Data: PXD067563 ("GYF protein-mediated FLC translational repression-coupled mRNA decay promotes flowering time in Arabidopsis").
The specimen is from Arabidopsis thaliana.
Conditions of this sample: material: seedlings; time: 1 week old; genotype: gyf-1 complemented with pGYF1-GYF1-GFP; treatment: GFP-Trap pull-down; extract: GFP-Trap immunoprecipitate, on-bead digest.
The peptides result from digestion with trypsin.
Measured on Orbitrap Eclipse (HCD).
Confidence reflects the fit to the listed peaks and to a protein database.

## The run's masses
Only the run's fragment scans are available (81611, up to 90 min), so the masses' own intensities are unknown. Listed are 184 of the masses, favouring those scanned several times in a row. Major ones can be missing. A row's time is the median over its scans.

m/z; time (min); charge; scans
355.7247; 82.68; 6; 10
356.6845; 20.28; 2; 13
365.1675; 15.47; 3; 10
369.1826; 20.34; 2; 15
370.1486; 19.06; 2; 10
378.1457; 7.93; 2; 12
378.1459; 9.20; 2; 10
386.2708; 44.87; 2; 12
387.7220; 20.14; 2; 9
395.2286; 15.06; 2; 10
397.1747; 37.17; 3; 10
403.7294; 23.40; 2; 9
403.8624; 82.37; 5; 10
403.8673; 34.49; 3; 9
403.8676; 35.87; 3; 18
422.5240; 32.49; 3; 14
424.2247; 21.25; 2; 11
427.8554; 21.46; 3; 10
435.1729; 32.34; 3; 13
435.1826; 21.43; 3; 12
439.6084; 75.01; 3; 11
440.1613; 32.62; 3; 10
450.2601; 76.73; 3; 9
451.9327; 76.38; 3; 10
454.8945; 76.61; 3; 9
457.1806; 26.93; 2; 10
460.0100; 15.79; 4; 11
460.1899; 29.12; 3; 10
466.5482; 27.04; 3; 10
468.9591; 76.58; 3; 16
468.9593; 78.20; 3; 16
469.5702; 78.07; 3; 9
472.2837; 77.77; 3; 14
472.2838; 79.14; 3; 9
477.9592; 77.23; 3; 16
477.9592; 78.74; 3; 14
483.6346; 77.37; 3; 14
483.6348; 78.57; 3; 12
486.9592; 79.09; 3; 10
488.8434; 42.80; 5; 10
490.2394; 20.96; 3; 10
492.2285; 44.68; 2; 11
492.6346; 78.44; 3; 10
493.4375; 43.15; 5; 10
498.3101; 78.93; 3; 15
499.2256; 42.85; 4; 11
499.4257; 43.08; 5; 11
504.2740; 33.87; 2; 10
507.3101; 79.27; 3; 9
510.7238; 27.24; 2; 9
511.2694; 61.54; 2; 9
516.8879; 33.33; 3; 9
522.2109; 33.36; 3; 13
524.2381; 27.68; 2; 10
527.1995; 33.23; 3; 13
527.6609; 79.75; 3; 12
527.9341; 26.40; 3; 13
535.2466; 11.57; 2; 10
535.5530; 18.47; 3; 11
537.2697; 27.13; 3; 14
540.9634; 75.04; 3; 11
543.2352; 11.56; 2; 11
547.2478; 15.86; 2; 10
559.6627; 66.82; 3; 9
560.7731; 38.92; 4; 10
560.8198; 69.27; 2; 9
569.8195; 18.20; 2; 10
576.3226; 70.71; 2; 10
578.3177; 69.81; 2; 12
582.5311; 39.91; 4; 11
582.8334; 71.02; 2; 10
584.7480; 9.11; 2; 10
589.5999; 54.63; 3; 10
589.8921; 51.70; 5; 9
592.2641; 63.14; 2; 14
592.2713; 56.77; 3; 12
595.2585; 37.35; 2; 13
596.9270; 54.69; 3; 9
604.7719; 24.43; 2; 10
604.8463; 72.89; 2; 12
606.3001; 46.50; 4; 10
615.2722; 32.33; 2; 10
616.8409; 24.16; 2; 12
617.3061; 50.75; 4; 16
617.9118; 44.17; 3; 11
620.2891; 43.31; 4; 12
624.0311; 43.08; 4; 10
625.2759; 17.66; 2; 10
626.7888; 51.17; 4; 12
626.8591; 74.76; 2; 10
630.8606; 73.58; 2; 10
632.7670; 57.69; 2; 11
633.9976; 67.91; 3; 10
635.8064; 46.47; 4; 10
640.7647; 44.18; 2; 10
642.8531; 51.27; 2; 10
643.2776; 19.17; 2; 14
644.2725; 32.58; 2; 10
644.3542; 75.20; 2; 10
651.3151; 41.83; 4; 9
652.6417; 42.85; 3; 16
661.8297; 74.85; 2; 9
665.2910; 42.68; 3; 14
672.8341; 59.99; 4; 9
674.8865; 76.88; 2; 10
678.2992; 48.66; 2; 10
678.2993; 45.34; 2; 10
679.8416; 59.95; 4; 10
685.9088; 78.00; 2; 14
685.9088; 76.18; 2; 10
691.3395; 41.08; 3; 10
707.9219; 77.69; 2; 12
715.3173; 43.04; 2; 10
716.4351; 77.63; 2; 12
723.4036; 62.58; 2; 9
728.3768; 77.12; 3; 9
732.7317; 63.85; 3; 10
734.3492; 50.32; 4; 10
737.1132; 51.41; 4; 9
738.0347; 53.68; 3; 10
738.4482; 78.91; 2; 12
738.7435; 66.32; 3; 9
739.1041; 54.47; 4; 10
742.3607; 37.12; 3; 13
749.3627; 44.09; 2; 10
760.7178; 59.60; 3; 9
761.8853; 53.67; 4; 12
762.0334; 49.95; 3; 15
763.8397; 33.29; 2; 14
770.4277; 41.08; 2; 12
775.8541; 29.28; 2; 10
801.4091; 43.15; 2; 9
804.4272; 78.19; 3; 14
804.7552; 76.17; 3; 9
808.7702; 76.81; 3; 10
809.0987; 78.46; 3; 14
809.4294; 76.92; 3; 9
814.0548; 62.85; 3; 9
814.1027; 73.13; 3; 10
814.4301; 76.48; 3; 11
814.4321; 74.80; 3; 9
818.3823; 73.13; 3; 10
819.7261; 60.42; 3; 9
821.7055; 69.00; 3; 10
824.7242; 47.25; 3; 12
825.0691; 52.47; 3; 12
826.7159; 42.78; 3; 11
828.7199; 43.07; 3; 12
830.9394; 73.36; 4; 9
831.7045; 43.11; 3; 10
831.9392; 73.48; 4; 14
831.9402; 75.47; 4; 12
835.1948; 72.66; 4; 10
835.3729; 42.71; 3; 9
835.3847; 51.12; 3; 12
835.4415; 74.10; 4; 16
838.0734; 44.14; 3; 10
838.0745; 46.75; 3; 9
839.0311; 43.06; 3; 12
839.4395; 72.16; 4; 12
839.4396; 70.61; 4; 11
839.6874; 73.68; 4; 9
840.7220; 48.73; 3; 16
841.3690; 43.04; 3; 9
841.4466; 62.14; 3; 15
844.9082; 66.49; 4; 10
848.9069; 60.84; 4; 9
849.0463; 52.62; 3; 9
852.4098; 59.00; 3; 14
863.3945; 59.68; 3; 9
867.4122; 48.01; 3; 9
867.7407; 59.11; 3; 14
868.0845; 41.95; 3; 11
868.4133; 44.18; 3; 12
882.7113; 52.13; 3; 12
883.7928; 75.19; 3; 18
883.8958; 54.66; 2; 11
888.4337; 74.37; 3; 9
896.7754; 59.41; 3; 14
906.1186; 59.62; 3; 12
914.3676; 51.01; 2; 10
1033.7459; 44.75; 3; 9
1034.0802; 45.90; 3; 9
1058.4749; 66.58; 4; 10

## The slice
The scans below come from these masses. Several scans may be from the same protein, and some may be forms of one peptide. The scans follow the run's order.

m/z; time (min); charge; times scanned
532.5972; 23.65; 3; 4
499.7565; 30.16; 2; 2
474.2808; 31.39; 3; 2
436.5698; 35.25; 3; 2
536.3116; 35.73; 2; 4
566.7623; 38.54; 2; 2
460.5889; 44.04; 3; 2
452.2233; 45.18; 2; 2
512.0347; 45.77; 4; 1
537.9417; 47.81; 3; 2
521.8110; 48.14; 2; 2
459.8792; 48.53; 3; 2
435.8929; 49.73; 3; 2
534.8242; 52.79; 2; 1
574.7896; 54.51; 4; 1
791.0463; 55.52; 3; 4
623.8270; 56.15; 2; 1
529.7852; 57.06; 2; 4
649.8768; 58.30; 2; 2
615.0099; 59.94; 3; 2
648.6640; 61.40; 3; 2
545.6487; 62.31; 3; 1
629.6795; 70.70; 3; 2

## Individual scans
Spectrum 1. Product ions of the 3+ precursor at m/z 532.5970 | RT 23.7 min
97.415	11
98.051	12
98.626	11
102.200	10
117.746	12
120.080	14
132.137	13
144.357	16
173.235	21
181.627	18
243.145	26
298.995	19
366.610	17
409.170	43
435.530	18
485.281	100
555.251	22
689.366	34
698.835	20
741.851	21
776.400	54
Top hit: no confident match

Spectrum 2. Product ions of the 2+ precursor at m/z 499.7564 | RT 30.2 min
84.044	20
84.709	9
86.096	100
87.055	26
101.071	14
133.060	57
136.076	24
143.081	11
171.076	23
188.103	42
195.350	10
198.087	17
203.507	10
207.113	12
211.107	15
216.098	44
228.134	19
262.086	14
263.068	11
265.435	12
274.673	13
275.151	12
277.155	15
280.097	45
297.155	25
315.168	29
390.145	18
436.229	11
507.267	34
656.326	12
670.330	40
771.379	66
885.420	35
Top hit: INTYANFR (almost certain)
Source protein: 1,4-alpha-glucan-branching enzyme 2-1, chloroplastic/amyloplastic (SBE2.1, O23647)
Assignments: 86.096: Imm-L/I, 87.055: Imm-N, 136.076: Imm-Y, 188.103: int. NT-CO, 198.087: int. NT-H2O, 211.107: b2-NH3, 216.098: int. NT, 228.134: b2, 436.229: y3, 507.267: y4, 670.330: y5, 771.379: y6, 885.420: y7

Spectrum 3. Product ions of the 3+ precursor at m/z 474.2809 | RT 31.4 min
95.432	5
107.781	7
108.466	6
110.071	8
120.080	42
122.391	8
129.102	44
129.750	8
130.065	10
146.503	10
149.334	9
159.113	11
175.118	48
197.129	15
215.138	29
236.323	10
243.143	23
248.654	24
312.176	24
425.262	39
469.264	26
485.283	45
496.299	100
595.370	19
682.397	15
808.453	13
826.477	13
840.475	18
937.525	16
Top hit: ELLKPSASVALHR (almost certain)
Source protein: 26S proteasome regulatory subunit 6B homolog (RPT3, Q9SEI4)
Assignments: 110.071: Imm-H, 175.118: y1, 215.138: a2, 248.654: y4(2+), 312.176: y2, 425.262: y3, 469.264: y9(2+), 496.299: y4, 595.370: y5, 682.397: y6, 808.453: b8-H2O, 826.477: b8, 840.475: y8, 937.525: y9

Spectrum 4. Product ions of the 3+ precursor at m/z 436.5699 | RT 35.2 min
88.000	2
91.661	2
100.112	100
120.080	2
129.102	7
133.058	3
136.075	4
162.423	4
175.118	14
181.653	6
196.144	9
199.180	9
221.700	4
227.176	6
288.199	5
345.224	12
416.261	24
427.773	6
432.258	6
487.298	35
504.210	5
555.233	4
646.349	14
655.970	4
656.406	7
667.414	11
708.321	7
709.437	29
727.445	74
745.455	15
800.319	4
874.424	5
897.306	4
Top hit: VKYDDSLAAGLR (almost certain)
Source protein: Aminopeptidase M1 (APM1, Q8VZH2)
Assignments: 136.075: Imm-Y, 175.118: y1, 288.199: y2, 345.224: y3, 416.261: y4, 487.298: y5, 708.321: b6, 874.424: b8-H2O

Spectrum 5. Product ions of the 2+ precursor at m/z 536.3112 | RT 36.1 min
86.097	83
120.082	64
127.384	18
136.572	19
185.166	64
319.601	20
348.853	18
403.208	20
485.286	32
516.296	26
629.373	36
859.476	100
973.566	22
Top hit: VIETILNGGR (highly likely)
Source protein: Cytochrome P450 71A15 (CYP71A15, P58046)
Assignments: 86.097: Imm-L/I, 185.166: a2, 403.208: y4, 516.296: y5, 629.373: y6, 859.476: y8

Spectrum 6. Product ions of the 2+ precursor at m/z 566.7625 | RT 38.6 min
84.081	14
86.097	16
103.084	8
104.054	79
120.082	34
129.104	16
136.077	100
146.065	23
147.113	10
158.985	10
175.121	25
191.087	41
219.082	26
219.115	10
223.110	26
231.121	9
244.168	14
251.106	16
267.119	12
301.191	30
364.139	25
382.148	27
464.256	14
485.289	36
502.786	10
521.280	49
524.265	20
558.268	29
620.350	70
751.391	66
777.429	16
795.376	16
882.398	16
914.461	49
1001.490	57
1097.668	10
Top hit: MSYMVGYGPK (almost certain)
Source protein: Endoglucanase 17 (At4g02290, O81416)
Assignments: 84.081: Imm-K-NH3, 104.054: Imm-M, 129.104: y1-H2O, 136.077: Imm-Y, 147.113: y1, 191.087: a2, 219.082: b2, 223.110: int. SY-CO, 231.121: int. MV, 244.168: y2, 251.106: int. SY, 301.191: y3, 364.139: b3-H2O, 382.148: b3, 464.256: y4, 521.280: y5, 620.350: y6, 751.391: y7, 914.461: y8, 1001.490: y9

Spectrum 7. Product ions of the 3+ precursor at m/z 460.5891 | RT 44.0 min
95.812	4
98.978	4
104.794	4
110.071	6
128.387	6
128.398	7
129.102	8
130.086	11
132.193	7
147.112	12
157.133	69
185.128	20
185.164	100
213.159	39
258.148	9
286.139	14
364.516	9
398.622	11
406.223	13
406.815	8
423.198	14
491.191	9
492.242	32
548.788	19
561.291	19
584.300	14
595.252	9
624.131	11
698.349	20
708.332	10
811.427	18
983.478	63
Top hit: LVAIGDLHGDLEK (almost certain)
Source protein: Shewanella-like protein phosphatase 2 (SLP2, Q944L7)
Assignments: 110.071: Imm-H, 129.102: y1-H2O, 130.086: y1-NH3, 147.112: y1, 157.133: int. AI-CO, 185.128: int. AI, 185.164: a2, 213.159: b2, 258.148: y2-H2O, 286.139: int. IGD, 406.223: y7(2+), 423.198: int. GDLH, 492.242: y9(2+), 548.788: y10(2+), 561.291: y5, 584.300: y11(2+), 698.349: y6, 811.427: y7, 983.478: y9

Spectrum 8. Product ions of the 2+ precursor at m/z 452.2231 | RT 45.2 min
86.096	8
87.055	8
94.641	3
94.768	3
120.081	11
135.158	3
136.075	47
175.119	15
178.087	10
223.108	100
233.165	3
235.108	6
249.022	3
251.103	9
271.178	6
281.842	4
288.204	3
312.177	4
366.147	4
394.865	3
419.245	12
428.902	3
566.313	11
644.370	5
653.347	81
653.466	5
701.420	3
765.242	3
Top hit: SYSFMLR (almost certain)
Source protein: Assimilatory sulfite reductase (ferredoxin), chloroplastic (SIR, Q9LZ66)
Assignments: 86.096: Imm-L/I, 120.081: Imm-F, 136.075: Imm-Y, 175.119: y1, 223.108: a2, 235.108: int. SF, 251.103: b2, 271.178: y2-NH3, 288.204: y2, 366.147: int. SFM, 419.245: y3, 566.313: y4, 653.347: y5

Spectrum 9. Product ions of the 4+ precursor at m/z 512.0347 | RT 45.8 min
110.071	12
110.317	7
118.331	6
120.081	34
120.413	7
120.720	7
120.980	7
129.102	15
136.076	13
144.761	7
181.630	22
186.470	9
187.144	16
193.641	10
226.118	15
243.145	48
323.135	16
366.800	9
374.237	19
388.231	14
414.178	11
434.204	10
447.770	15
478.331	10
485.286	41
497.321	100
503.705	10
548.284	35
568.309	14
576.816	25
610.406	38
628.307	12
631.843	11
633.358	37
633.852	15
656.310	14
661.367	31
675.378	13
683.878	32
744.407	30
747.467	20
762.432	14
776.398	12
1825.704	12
Top hit: EPNKPLTIEEFHIPRPK (highly likely)
Source protein: GroES-like zinc-binding alcohol dehydrogenase family protein (HER2, F4KAS6)
Assignments: 110.071: Imm-H, 120.081: Imm-F, 129.102: y1-H2O, 226.118: b4-H2O(2+), 243.145: int. NK, 323.135: b3-H2O, 374.237: y6(2+), 414.178: int. EFH, 447.770: y7(2+), 497.321: y4, 548.284: b5-H2O, 576.816: y9(2+), 610.406: y5, 633.358: y10(2+), 661.367: b6-H2O, 683.878: y11(2+), 747.467: y6

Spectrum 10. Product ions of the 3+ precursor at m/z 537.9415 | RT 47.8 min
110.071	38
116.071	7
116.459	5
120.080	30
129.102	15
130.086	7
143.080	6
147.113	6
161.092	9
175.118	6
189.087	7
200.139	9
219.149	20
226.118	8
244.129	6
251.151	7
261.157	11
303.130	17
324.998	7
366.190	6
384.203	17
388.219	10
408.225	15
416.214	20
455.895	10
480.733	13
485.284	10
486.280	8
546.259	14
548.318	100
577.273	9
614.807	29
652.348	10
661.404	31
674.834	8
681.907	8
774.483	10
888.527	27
Top hit: FVHPNIDHMIFNK (almost certain)
Source protein: Protein PLASTID TRANSCRIPTIONALLY ACTIVE 10 (PTAC10, F4JF21)
Assignments: 110.071: Imm-H, 120.080: Imm-F, 129.102: y1-H2O, 130.086: y1-NH3, 147.113: y1, 219.149: a2, 244.129: y2-NH3, 261.157: y2, 366.190: b3-H2O, 384.203: b3, 408.225: y3, 455.895: y11(3+), 480.733: b8(2+), 546.259: b9(2+), 577.273: int. PNIDH, 614.807: y10(2+), 652.348: y5, 674.834: y11-NH3(2+)
Likely also present: STNLIPIYR/2 at m/z 538.81, with 175.118: y1, 189.087: b2, 303.130: b3, 416.214: b4, 548.318: y4, 661.404: y5, 774.483: y6, 888.527: y7

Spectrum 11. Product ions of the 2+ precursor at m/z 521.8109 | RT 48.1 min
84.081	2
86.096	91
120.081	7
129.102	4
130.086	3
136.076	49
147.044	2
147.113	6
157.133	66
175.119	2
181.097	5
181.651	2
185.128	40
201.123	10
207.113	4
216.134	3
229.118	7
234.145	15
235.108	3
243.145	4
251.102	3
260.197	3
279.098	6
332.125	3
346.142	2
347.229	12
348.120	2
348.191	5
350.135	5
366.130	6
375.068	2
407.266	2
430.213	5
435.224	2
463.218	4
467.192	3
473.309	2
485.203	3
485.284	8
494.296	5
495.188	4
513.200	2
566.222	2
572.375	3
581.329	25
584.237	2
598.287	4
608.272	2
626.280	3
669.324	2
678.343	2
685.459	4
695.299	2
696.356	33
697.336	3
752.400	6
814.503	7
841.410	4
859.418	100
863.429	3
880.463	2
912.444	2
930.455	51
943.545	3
Top hit: VEELVNVLK (almost certain)
Source protein: Quinolinate synthase, chloroplastic (QS, Q9FGS4)
Assignments: 84.081: Imm-K-NH3, 86.096: Imm-L/I, 129.102: y1-H2O, 130.086: y1-NH3, 147.113: y1, 201.123: a2, 229.118: b2, 260.197: y2, 473.309: y4, 572.375: y5, 685.459: y6, 814.503: y7, 943.545: y8
Likely also present: LAYDSFLSK/2 at m/z 522.27, with 185.128: b2, 234.145: y2, 347.229: y3, 348.191: b3, 463.218: b4, 494.296: y4, 581.329: y5, 696.356: y6, 859.418: y7, 930.455: y8

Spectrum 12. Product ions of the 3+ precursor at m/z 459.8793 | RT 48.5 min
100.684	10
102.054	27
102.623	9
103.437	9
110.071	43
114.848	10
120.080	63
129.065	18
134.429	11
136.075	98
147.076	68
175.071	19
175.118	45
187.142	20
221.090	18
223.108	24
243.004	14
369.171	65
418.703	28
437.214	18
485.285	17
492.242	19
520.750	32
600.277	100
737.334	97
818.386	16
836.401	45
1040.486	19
Top hit: SSYGFVHYFDR (almost certain)
Source protein: Oligouridylate-binding protein 1C (UBP1C, Q9LJH8) (or a close relative)
Assignments: 110.071: Imm-H, 120.080: Imm-F, 136.075: Imm-Y, 147.076: a2, 175.071: b2, 175.118: y1, 221.090: int. YG, 369.171: y5(2+), 418.703: y6(2+), 437.214: y3, 492.242: y7(2+), 520.750: y8(2+), 600.277: y4, 737.334: y5, 818.386: y6-H2O, 836.401: y6, 1040.486: y8

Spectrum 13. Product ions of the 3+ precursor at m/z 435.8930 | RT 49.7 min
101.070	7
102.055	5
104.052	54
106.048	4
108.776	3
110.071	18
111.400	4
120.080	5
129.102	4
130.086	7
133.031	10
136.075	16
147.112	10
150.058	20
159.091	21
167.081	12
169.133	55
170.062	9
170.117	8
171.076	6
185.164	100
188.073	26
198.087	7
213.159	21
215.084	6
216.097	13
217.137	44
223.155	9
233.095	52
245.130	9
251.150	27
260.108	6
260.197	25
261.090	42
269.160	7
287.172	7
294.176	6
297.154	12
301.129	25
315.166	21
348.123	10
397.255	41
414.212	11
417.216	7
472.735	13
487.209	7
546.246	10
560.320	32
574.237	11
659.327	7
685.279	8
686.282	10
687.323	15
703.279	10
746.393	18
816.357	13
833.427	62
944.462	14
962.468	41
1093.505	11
Top hit: VLMESWYHLK (almost certain)
Source protein: Flavone 3'-O-methyltransferase 1 (OMT1, Q9FK25)
Assignments: 102.055: Imm-E, 104.052: Imm-M, 110.071: Imm-H, 129.102: y1-H2O, 130.086: y1-NH3, 136.075: Imm-Y, 147.112: y1, 159.091: Imm-W, 185.164: a2, 213.159: b2, 217.137: int. LM-CO, 223.155: int. HL-CO, 233.095: int. ME-CO, 245.130: int. LM, 251.150: int. HL, 260.197: y2, 261.090: int. ME, 301.129: int. YH, 348.123: int. MES, 397.255: y3, 414.212: int. YHL, 417.216: y6(2+), 472.735: y7-H2O(2+), 487.209: int. WYH, 560.320: y4, 574.237: int. SWYH, 746.393: y5, 833.427: y6, 944.462: y7-H2O, 962.468: y7, 1093.505: y8

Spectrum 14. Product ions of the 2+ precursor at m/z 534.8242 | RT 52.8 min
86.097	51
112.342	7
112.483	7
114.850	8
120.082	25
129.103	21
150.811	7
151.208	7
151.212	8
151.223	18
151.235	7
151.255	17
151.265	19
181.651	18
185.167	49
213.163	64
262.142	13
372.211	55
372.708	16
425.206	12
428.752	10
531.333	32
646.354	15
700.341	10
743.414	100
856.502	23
Top hit: LVLPDGSVLR (highly likely)
Source protein: Probable galactinol--sucrose galactosyltransferase 2 (RFS2, Q94A08)
Assignments: 86.097: Imm-L/I, 185.167: a2, 213.163: b2, 372.211: y7(2+), 428.752: y8(2+), 531.333: y5, 646.354: y6, 743.414: y7, 856.502: y8

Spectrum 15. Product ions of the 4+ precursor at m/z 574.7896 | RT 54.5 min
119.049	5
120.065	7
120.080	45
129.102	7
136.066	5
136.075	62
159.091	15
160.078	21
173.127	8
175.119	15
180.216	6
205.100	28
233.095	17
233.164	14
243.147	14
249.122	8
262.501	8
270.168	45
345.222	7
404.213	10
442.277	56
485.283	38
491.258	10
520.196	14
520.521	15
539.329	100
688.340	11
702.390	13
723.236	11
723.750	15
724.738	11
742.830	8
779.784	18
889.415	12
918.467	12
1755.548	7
Top hit: MTPTKPM[+15.9949]VVETFSEYPPLGR (highly likely)
Source protein: Elongation factor 1-alpha 1 (A1, P0DH99)
Assignments: 120.080: Imm-F, 136.075: Imm-Y, 175.119: y1, 205.100: a2, 233.095: b2, 249.122: int. TF, 270.168: y5(2+), 345.222: y3, 442.277: y4, 539.329: y5, 702.390: y6, 918.467: y8

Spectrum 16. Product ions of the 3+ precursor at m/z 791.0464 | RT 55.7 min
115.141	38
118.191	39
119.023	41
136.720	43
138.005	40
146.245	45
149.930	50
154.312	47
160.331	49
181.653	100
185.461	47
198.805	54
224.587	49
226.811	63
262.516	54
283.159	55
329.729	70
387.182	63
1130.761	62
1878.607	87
Top hit: unidentified

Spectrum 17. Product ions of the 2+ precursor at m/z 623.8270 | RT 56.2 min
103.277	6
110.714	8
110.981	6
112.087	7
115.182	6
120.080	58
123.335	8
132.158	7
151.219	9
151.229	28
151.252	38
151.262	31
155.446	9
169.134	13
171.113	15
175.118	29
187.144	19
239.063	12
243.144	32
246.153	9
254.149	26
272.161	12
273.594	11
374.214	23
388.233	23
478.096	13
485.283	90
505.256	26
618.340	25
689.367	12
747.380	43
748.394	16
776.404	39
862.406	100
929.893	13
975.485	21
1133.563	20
Top hit: LGTLDELMQAR (almost certain)
Source protein: Serine/threonine-protein phosphatase 7 (PP7, Q9FN02)
Assignments: 112.087: Imm-R-NH3, 171.113: b2, 175.118: y1, 246.153: y2, 254.149: b3-H2O, 272.161: b3, 374.214: y3, 505.256: y4, 618.340: y5, 747.380: y6, 862.406: y7, 975.485: y8, 1133.563: y10

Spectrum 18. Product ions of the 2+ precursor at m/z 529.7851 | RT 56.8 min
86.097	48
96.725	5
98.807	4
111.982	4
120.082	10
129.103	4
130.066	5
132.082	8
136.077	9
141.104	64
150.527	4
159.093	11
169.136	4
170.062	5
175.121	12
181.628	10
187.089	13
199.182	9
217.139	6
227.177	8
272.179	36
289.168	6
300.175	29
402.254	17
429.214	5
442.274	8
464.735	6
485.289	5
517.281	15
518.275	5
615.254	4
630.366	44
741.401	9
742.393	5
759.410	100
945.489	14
Top hit: LWELDLNR (almost certain)
Source protein: Putative serine protease-like protein (Q8RWB6)
Assignments: 86.097: Imm-L/I, 159.093: Imm-W, 175.121: y1, 272.179: a2, 289.168: y2, 300.175: b2, 402.254: y3, 429.214: b3, 464.735: y7-NH3(2+), 517.281: y4, 630.366: y5, 741.401: y6-H2O, 742.393: y6-NH3, 759.410: y6, 945.489: y7

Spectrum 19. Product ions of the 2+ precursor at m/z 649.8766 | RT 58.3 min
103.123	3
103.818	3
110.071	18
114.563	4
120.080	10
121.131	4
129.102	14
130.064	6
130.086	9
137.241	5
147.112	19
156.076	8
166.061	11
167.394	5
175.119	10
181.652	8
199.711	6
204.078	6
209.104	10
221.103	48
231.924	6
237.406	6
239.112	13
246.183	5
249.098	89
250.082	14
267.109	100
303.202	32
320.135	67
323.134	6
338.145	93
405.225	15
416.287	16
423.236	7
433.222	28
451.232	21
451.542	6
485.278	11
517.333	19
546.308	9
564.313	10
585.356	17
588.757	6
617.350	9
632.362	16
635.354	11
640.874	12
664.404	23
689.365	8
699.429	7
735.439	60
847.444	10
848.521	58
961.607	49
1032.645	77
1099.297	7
Top hit: EHALLAFTLGVK (almost certain)
Source protein: Elongation factor 1-alpha 1 (A1, P0DH99)
Assignments: 110.071: Imm-H, 120.080: Imm-F, 129.102: y1-H2O, 130.086: y1-NH3, 147.112: y1, 209.104: int. HA, 239.112: a2, 246.183: y2, 249.098: b2-H2O, 267.109: b2, 303.202: y3, 320.135: b3-H2O, 338.145: b3, 416.287: y4, 423.236: a4, 433.222: b4-H2O, 451.232: b4, 517.333: y5, 546.308: b5-H2O, 564.313: b5, 585.356: y11(2+), 635.354: b6, 640.874: precursor-H2O(2+), 664.404: y6, 735.439: y7, 848.521: y8, 961.607: y9, 1032.645: y10

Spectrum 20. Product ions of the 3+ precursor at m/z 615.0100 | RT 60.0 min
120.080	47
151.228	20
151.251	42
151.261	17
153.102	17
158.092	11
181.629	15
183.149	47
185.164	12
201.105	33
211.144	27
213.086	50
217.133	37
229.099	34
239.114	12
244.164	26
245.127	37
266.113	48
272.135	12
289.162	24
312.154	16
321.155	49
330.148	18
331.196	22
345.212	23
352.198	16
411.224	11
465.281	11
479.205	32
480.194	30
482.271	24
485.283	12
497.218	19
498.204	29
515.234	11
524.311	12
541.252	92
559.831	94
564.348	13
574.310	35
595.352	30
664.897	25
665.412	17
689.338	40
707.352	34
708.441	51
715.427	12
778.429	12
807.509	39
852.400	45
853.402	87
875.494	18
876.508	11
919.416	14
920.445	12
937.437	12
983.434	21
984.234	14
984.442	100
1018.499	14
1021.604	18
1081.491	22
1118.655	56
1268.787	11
Top hit: QGPMTPLPDVVIIHTPK (almost certain)
Source protein: Small ribosomal subunit protein uS3x (RPS3C, Q9FJA6)
Assignments: 158.092: a2, 244.164: y2, 266.113: b3-NH3, 312.154: int. PDV, 330.148: int. PMT, 345.212: y3, 352.198: int. IHT, 411.224: int. PDVV, 465.281: int. IIHT, 482.271: y4, 497.218: b5-H2O, 498.204: b5-NH3, 515.234: b5, 524.311: int. PDVVI, 559.831: y10(2+), 595.352: y5, 664.897: y12(2+), 707.352: b7-H2O, 708.441: y6, 715.427: y13(2+), 807.509: y7, 919.416: b9-H2O, 937.437: b9, 1018.499: b10-H2O, 1021.604: y9, 1118.655: y10
Likely also present: FPMYDWVGGR/2 at m/z 614.28, with 245.127: b2, 289.162: y3, 574.310: y5, 689.338: y6, 852.400: y7, 983.434: y8

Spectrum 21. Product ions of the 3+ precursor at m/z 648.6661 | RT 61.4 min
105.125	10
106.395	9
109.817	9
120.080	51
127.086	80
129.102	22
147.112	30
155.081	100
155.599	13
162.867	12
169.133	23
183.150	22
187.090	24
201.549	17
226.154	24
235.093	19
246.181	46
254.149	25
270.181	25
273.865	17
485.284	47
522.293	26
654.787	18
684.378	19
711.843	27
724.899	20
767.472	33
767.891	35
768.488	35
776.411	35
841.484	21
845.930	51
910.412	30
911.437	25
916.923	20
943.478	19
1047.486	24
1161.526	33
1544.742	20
Top hit: GPVGVILFNHSDADFEVK (almost certain)
Source protein: Deoxyuridine 5'-triphosphate nucleotidohydrolase (DUT, Q9STG6)
Assignments: 120.080: Imm-F, 127.086: a2, 129.102: y1-H2O, 147.112: y1, 155.081: b2, 226.154: a3, 246.181: y2, 254.149: b3, 270.181: int. GVI, 522.293: y4, 654.787: y11(2+), 711.843: b14(2+), 767.891: y13(2+), 845.930: y15(2+), 910.412: y8, 1047.486: y9, 1161.526: y10

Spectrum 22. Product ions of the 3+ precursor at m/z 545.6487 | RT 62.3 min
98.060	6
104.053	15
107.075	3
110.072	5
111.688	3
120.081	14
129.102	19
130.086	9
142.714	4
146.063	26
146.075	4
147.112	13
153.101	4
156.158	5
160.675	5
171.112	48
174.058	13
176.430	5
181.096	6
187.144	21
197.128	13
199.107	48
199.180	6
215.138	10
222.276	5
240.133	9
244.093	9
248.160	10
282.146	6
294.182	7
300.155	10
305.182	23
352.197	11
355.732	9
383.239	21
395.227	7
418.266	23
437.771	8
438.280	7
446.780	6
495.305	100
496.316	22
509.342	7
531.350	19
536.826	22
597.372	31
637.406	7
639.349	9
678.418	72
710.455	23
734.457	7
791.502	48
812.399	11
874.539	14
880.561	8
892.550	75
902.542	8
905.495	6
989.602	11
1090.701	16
Top hit: [+42.0106]-MDQKPLGLLTIHVK (almost certain)
Source protein: Protein C2-DOMAIN ABA-RELATED 10 (CAR10, Q9ZVF1)
Assignments: 104.053: Imm-M, 110.072: Imm-H, 129.102: y1-H2O, 130.086: y1-NH3, 146.063: a1, 147.112: y1, 174.058: b1, 352.197: int. TIH, 355.732: y6(2+), 383.239: y3, 597.372: y5, 710.455: y6, 812.399: b7, 880.561: y8, 1090.701: y10
Likely also present: TPTLFLLGTK/2 at m/z 545.83, with 199.107: b2, 248.160: y2, 300.155: b3, 305.182: y3, 418.266: y4, 531.350: y5, 678.418: y6, 791.502: y7, 892.550: y8, 989.602: y9

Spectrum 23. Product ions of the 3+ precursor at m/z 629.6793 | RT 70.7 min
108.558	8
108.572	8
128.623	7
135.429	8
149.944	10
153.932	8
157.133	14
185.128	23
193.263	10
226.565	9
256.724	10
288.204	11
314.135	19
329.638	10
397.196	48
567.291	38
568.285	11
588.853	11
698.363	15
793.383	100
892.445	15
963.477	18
Top hit: ALIPTDLSIAVPEGTYAR (highly likely)
Source protein: Deoxyuridine 5'-triphosphate nucleotidohydrolase (DUT, Q9STG6)
Assignments: 157.133: a2, 185.128: b2, 314.135: int. PTD, 397.196: y7(2+), 567.291: y5, 793.383: y7, 892.445: y8, 963.477: y9

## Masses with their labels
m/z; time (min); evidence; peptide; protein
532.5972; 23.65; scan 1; unassigned; -
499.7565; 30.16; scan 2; INTYANFR; SBE2.1
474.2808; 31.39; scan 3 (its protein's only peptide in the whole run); ELLKPSASVALHR; RPT3 (rests on one peptide)
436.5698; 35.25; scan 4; VKYDDSLAAGLR; APM1
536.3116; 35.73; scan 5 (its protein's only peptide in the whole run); VIETILNGGR; CYP71A15 (rests on one peptide)
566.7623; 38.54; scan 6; MSYMVGYGPK; At4g02290
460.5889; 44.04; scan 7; LVAIGDLHGDLEK; SLP2
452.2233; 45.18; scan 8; SYSFMLR; SIR
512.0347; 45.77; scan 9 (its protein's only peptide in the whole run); EPNKPLTIEEFHIPRPK; HER2 (rests on one peptide)
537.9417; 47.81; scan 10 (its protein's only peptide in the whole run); FVHPNIDHMIFNK; PTAC10 (rests on one peptide)
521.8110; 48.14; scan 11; VEELVNVLK; QS
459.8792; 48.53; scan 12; SSYGFVHYFDR; UBP1C (or a close relative)
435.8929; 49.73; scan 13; VLMESWYHLK; OMT1
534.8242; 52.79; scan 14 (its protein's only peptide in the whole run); LVLPDGSVLR; RFS2 (rests on one peptide)
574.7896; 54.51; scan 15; MTPTKPM[+15.9949]VVETFSEYPPLGR; A1
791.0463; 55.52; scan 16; unassigned; -
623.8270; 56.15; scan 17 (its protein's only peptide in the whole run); LGTLDELMQAR; PP7 (rests on one peptide)
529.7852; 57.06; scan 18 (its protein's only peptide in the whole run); LWELDLNR; Putative serine protease-like protein (Q8RWB6) (rests on one peptide)
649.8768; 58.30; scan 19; EHALLAFTLGVK; A1
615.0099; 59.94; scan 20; QGPMTPLPDVVIIHTPK; RPS3C
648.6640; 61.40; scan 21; GPVGVILFNHSDADFEVK; DUT
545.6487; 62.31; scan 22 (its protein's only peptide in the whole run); [+42.0106]-MDQKPLGLLTIHVK; CAR10 (rests on one peptide)
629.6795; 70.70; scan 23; ALIPTDLSIAVPEGTYAR; DUT

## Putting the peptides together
- Scans 15 and 19: 2 peptides of Elongation factor 1-alpha 1 (A1, P0DH99). These scans cover residues 135-146 and 392-411 of its 449 residues.
- Scans 21 and 23: 2 peptides of Deoxyuridine 5'-triphosphate nucleotidohydrolase (DUT, Q9STG6). These scans cover residues 67-84 and 110-127 of its 166 residues.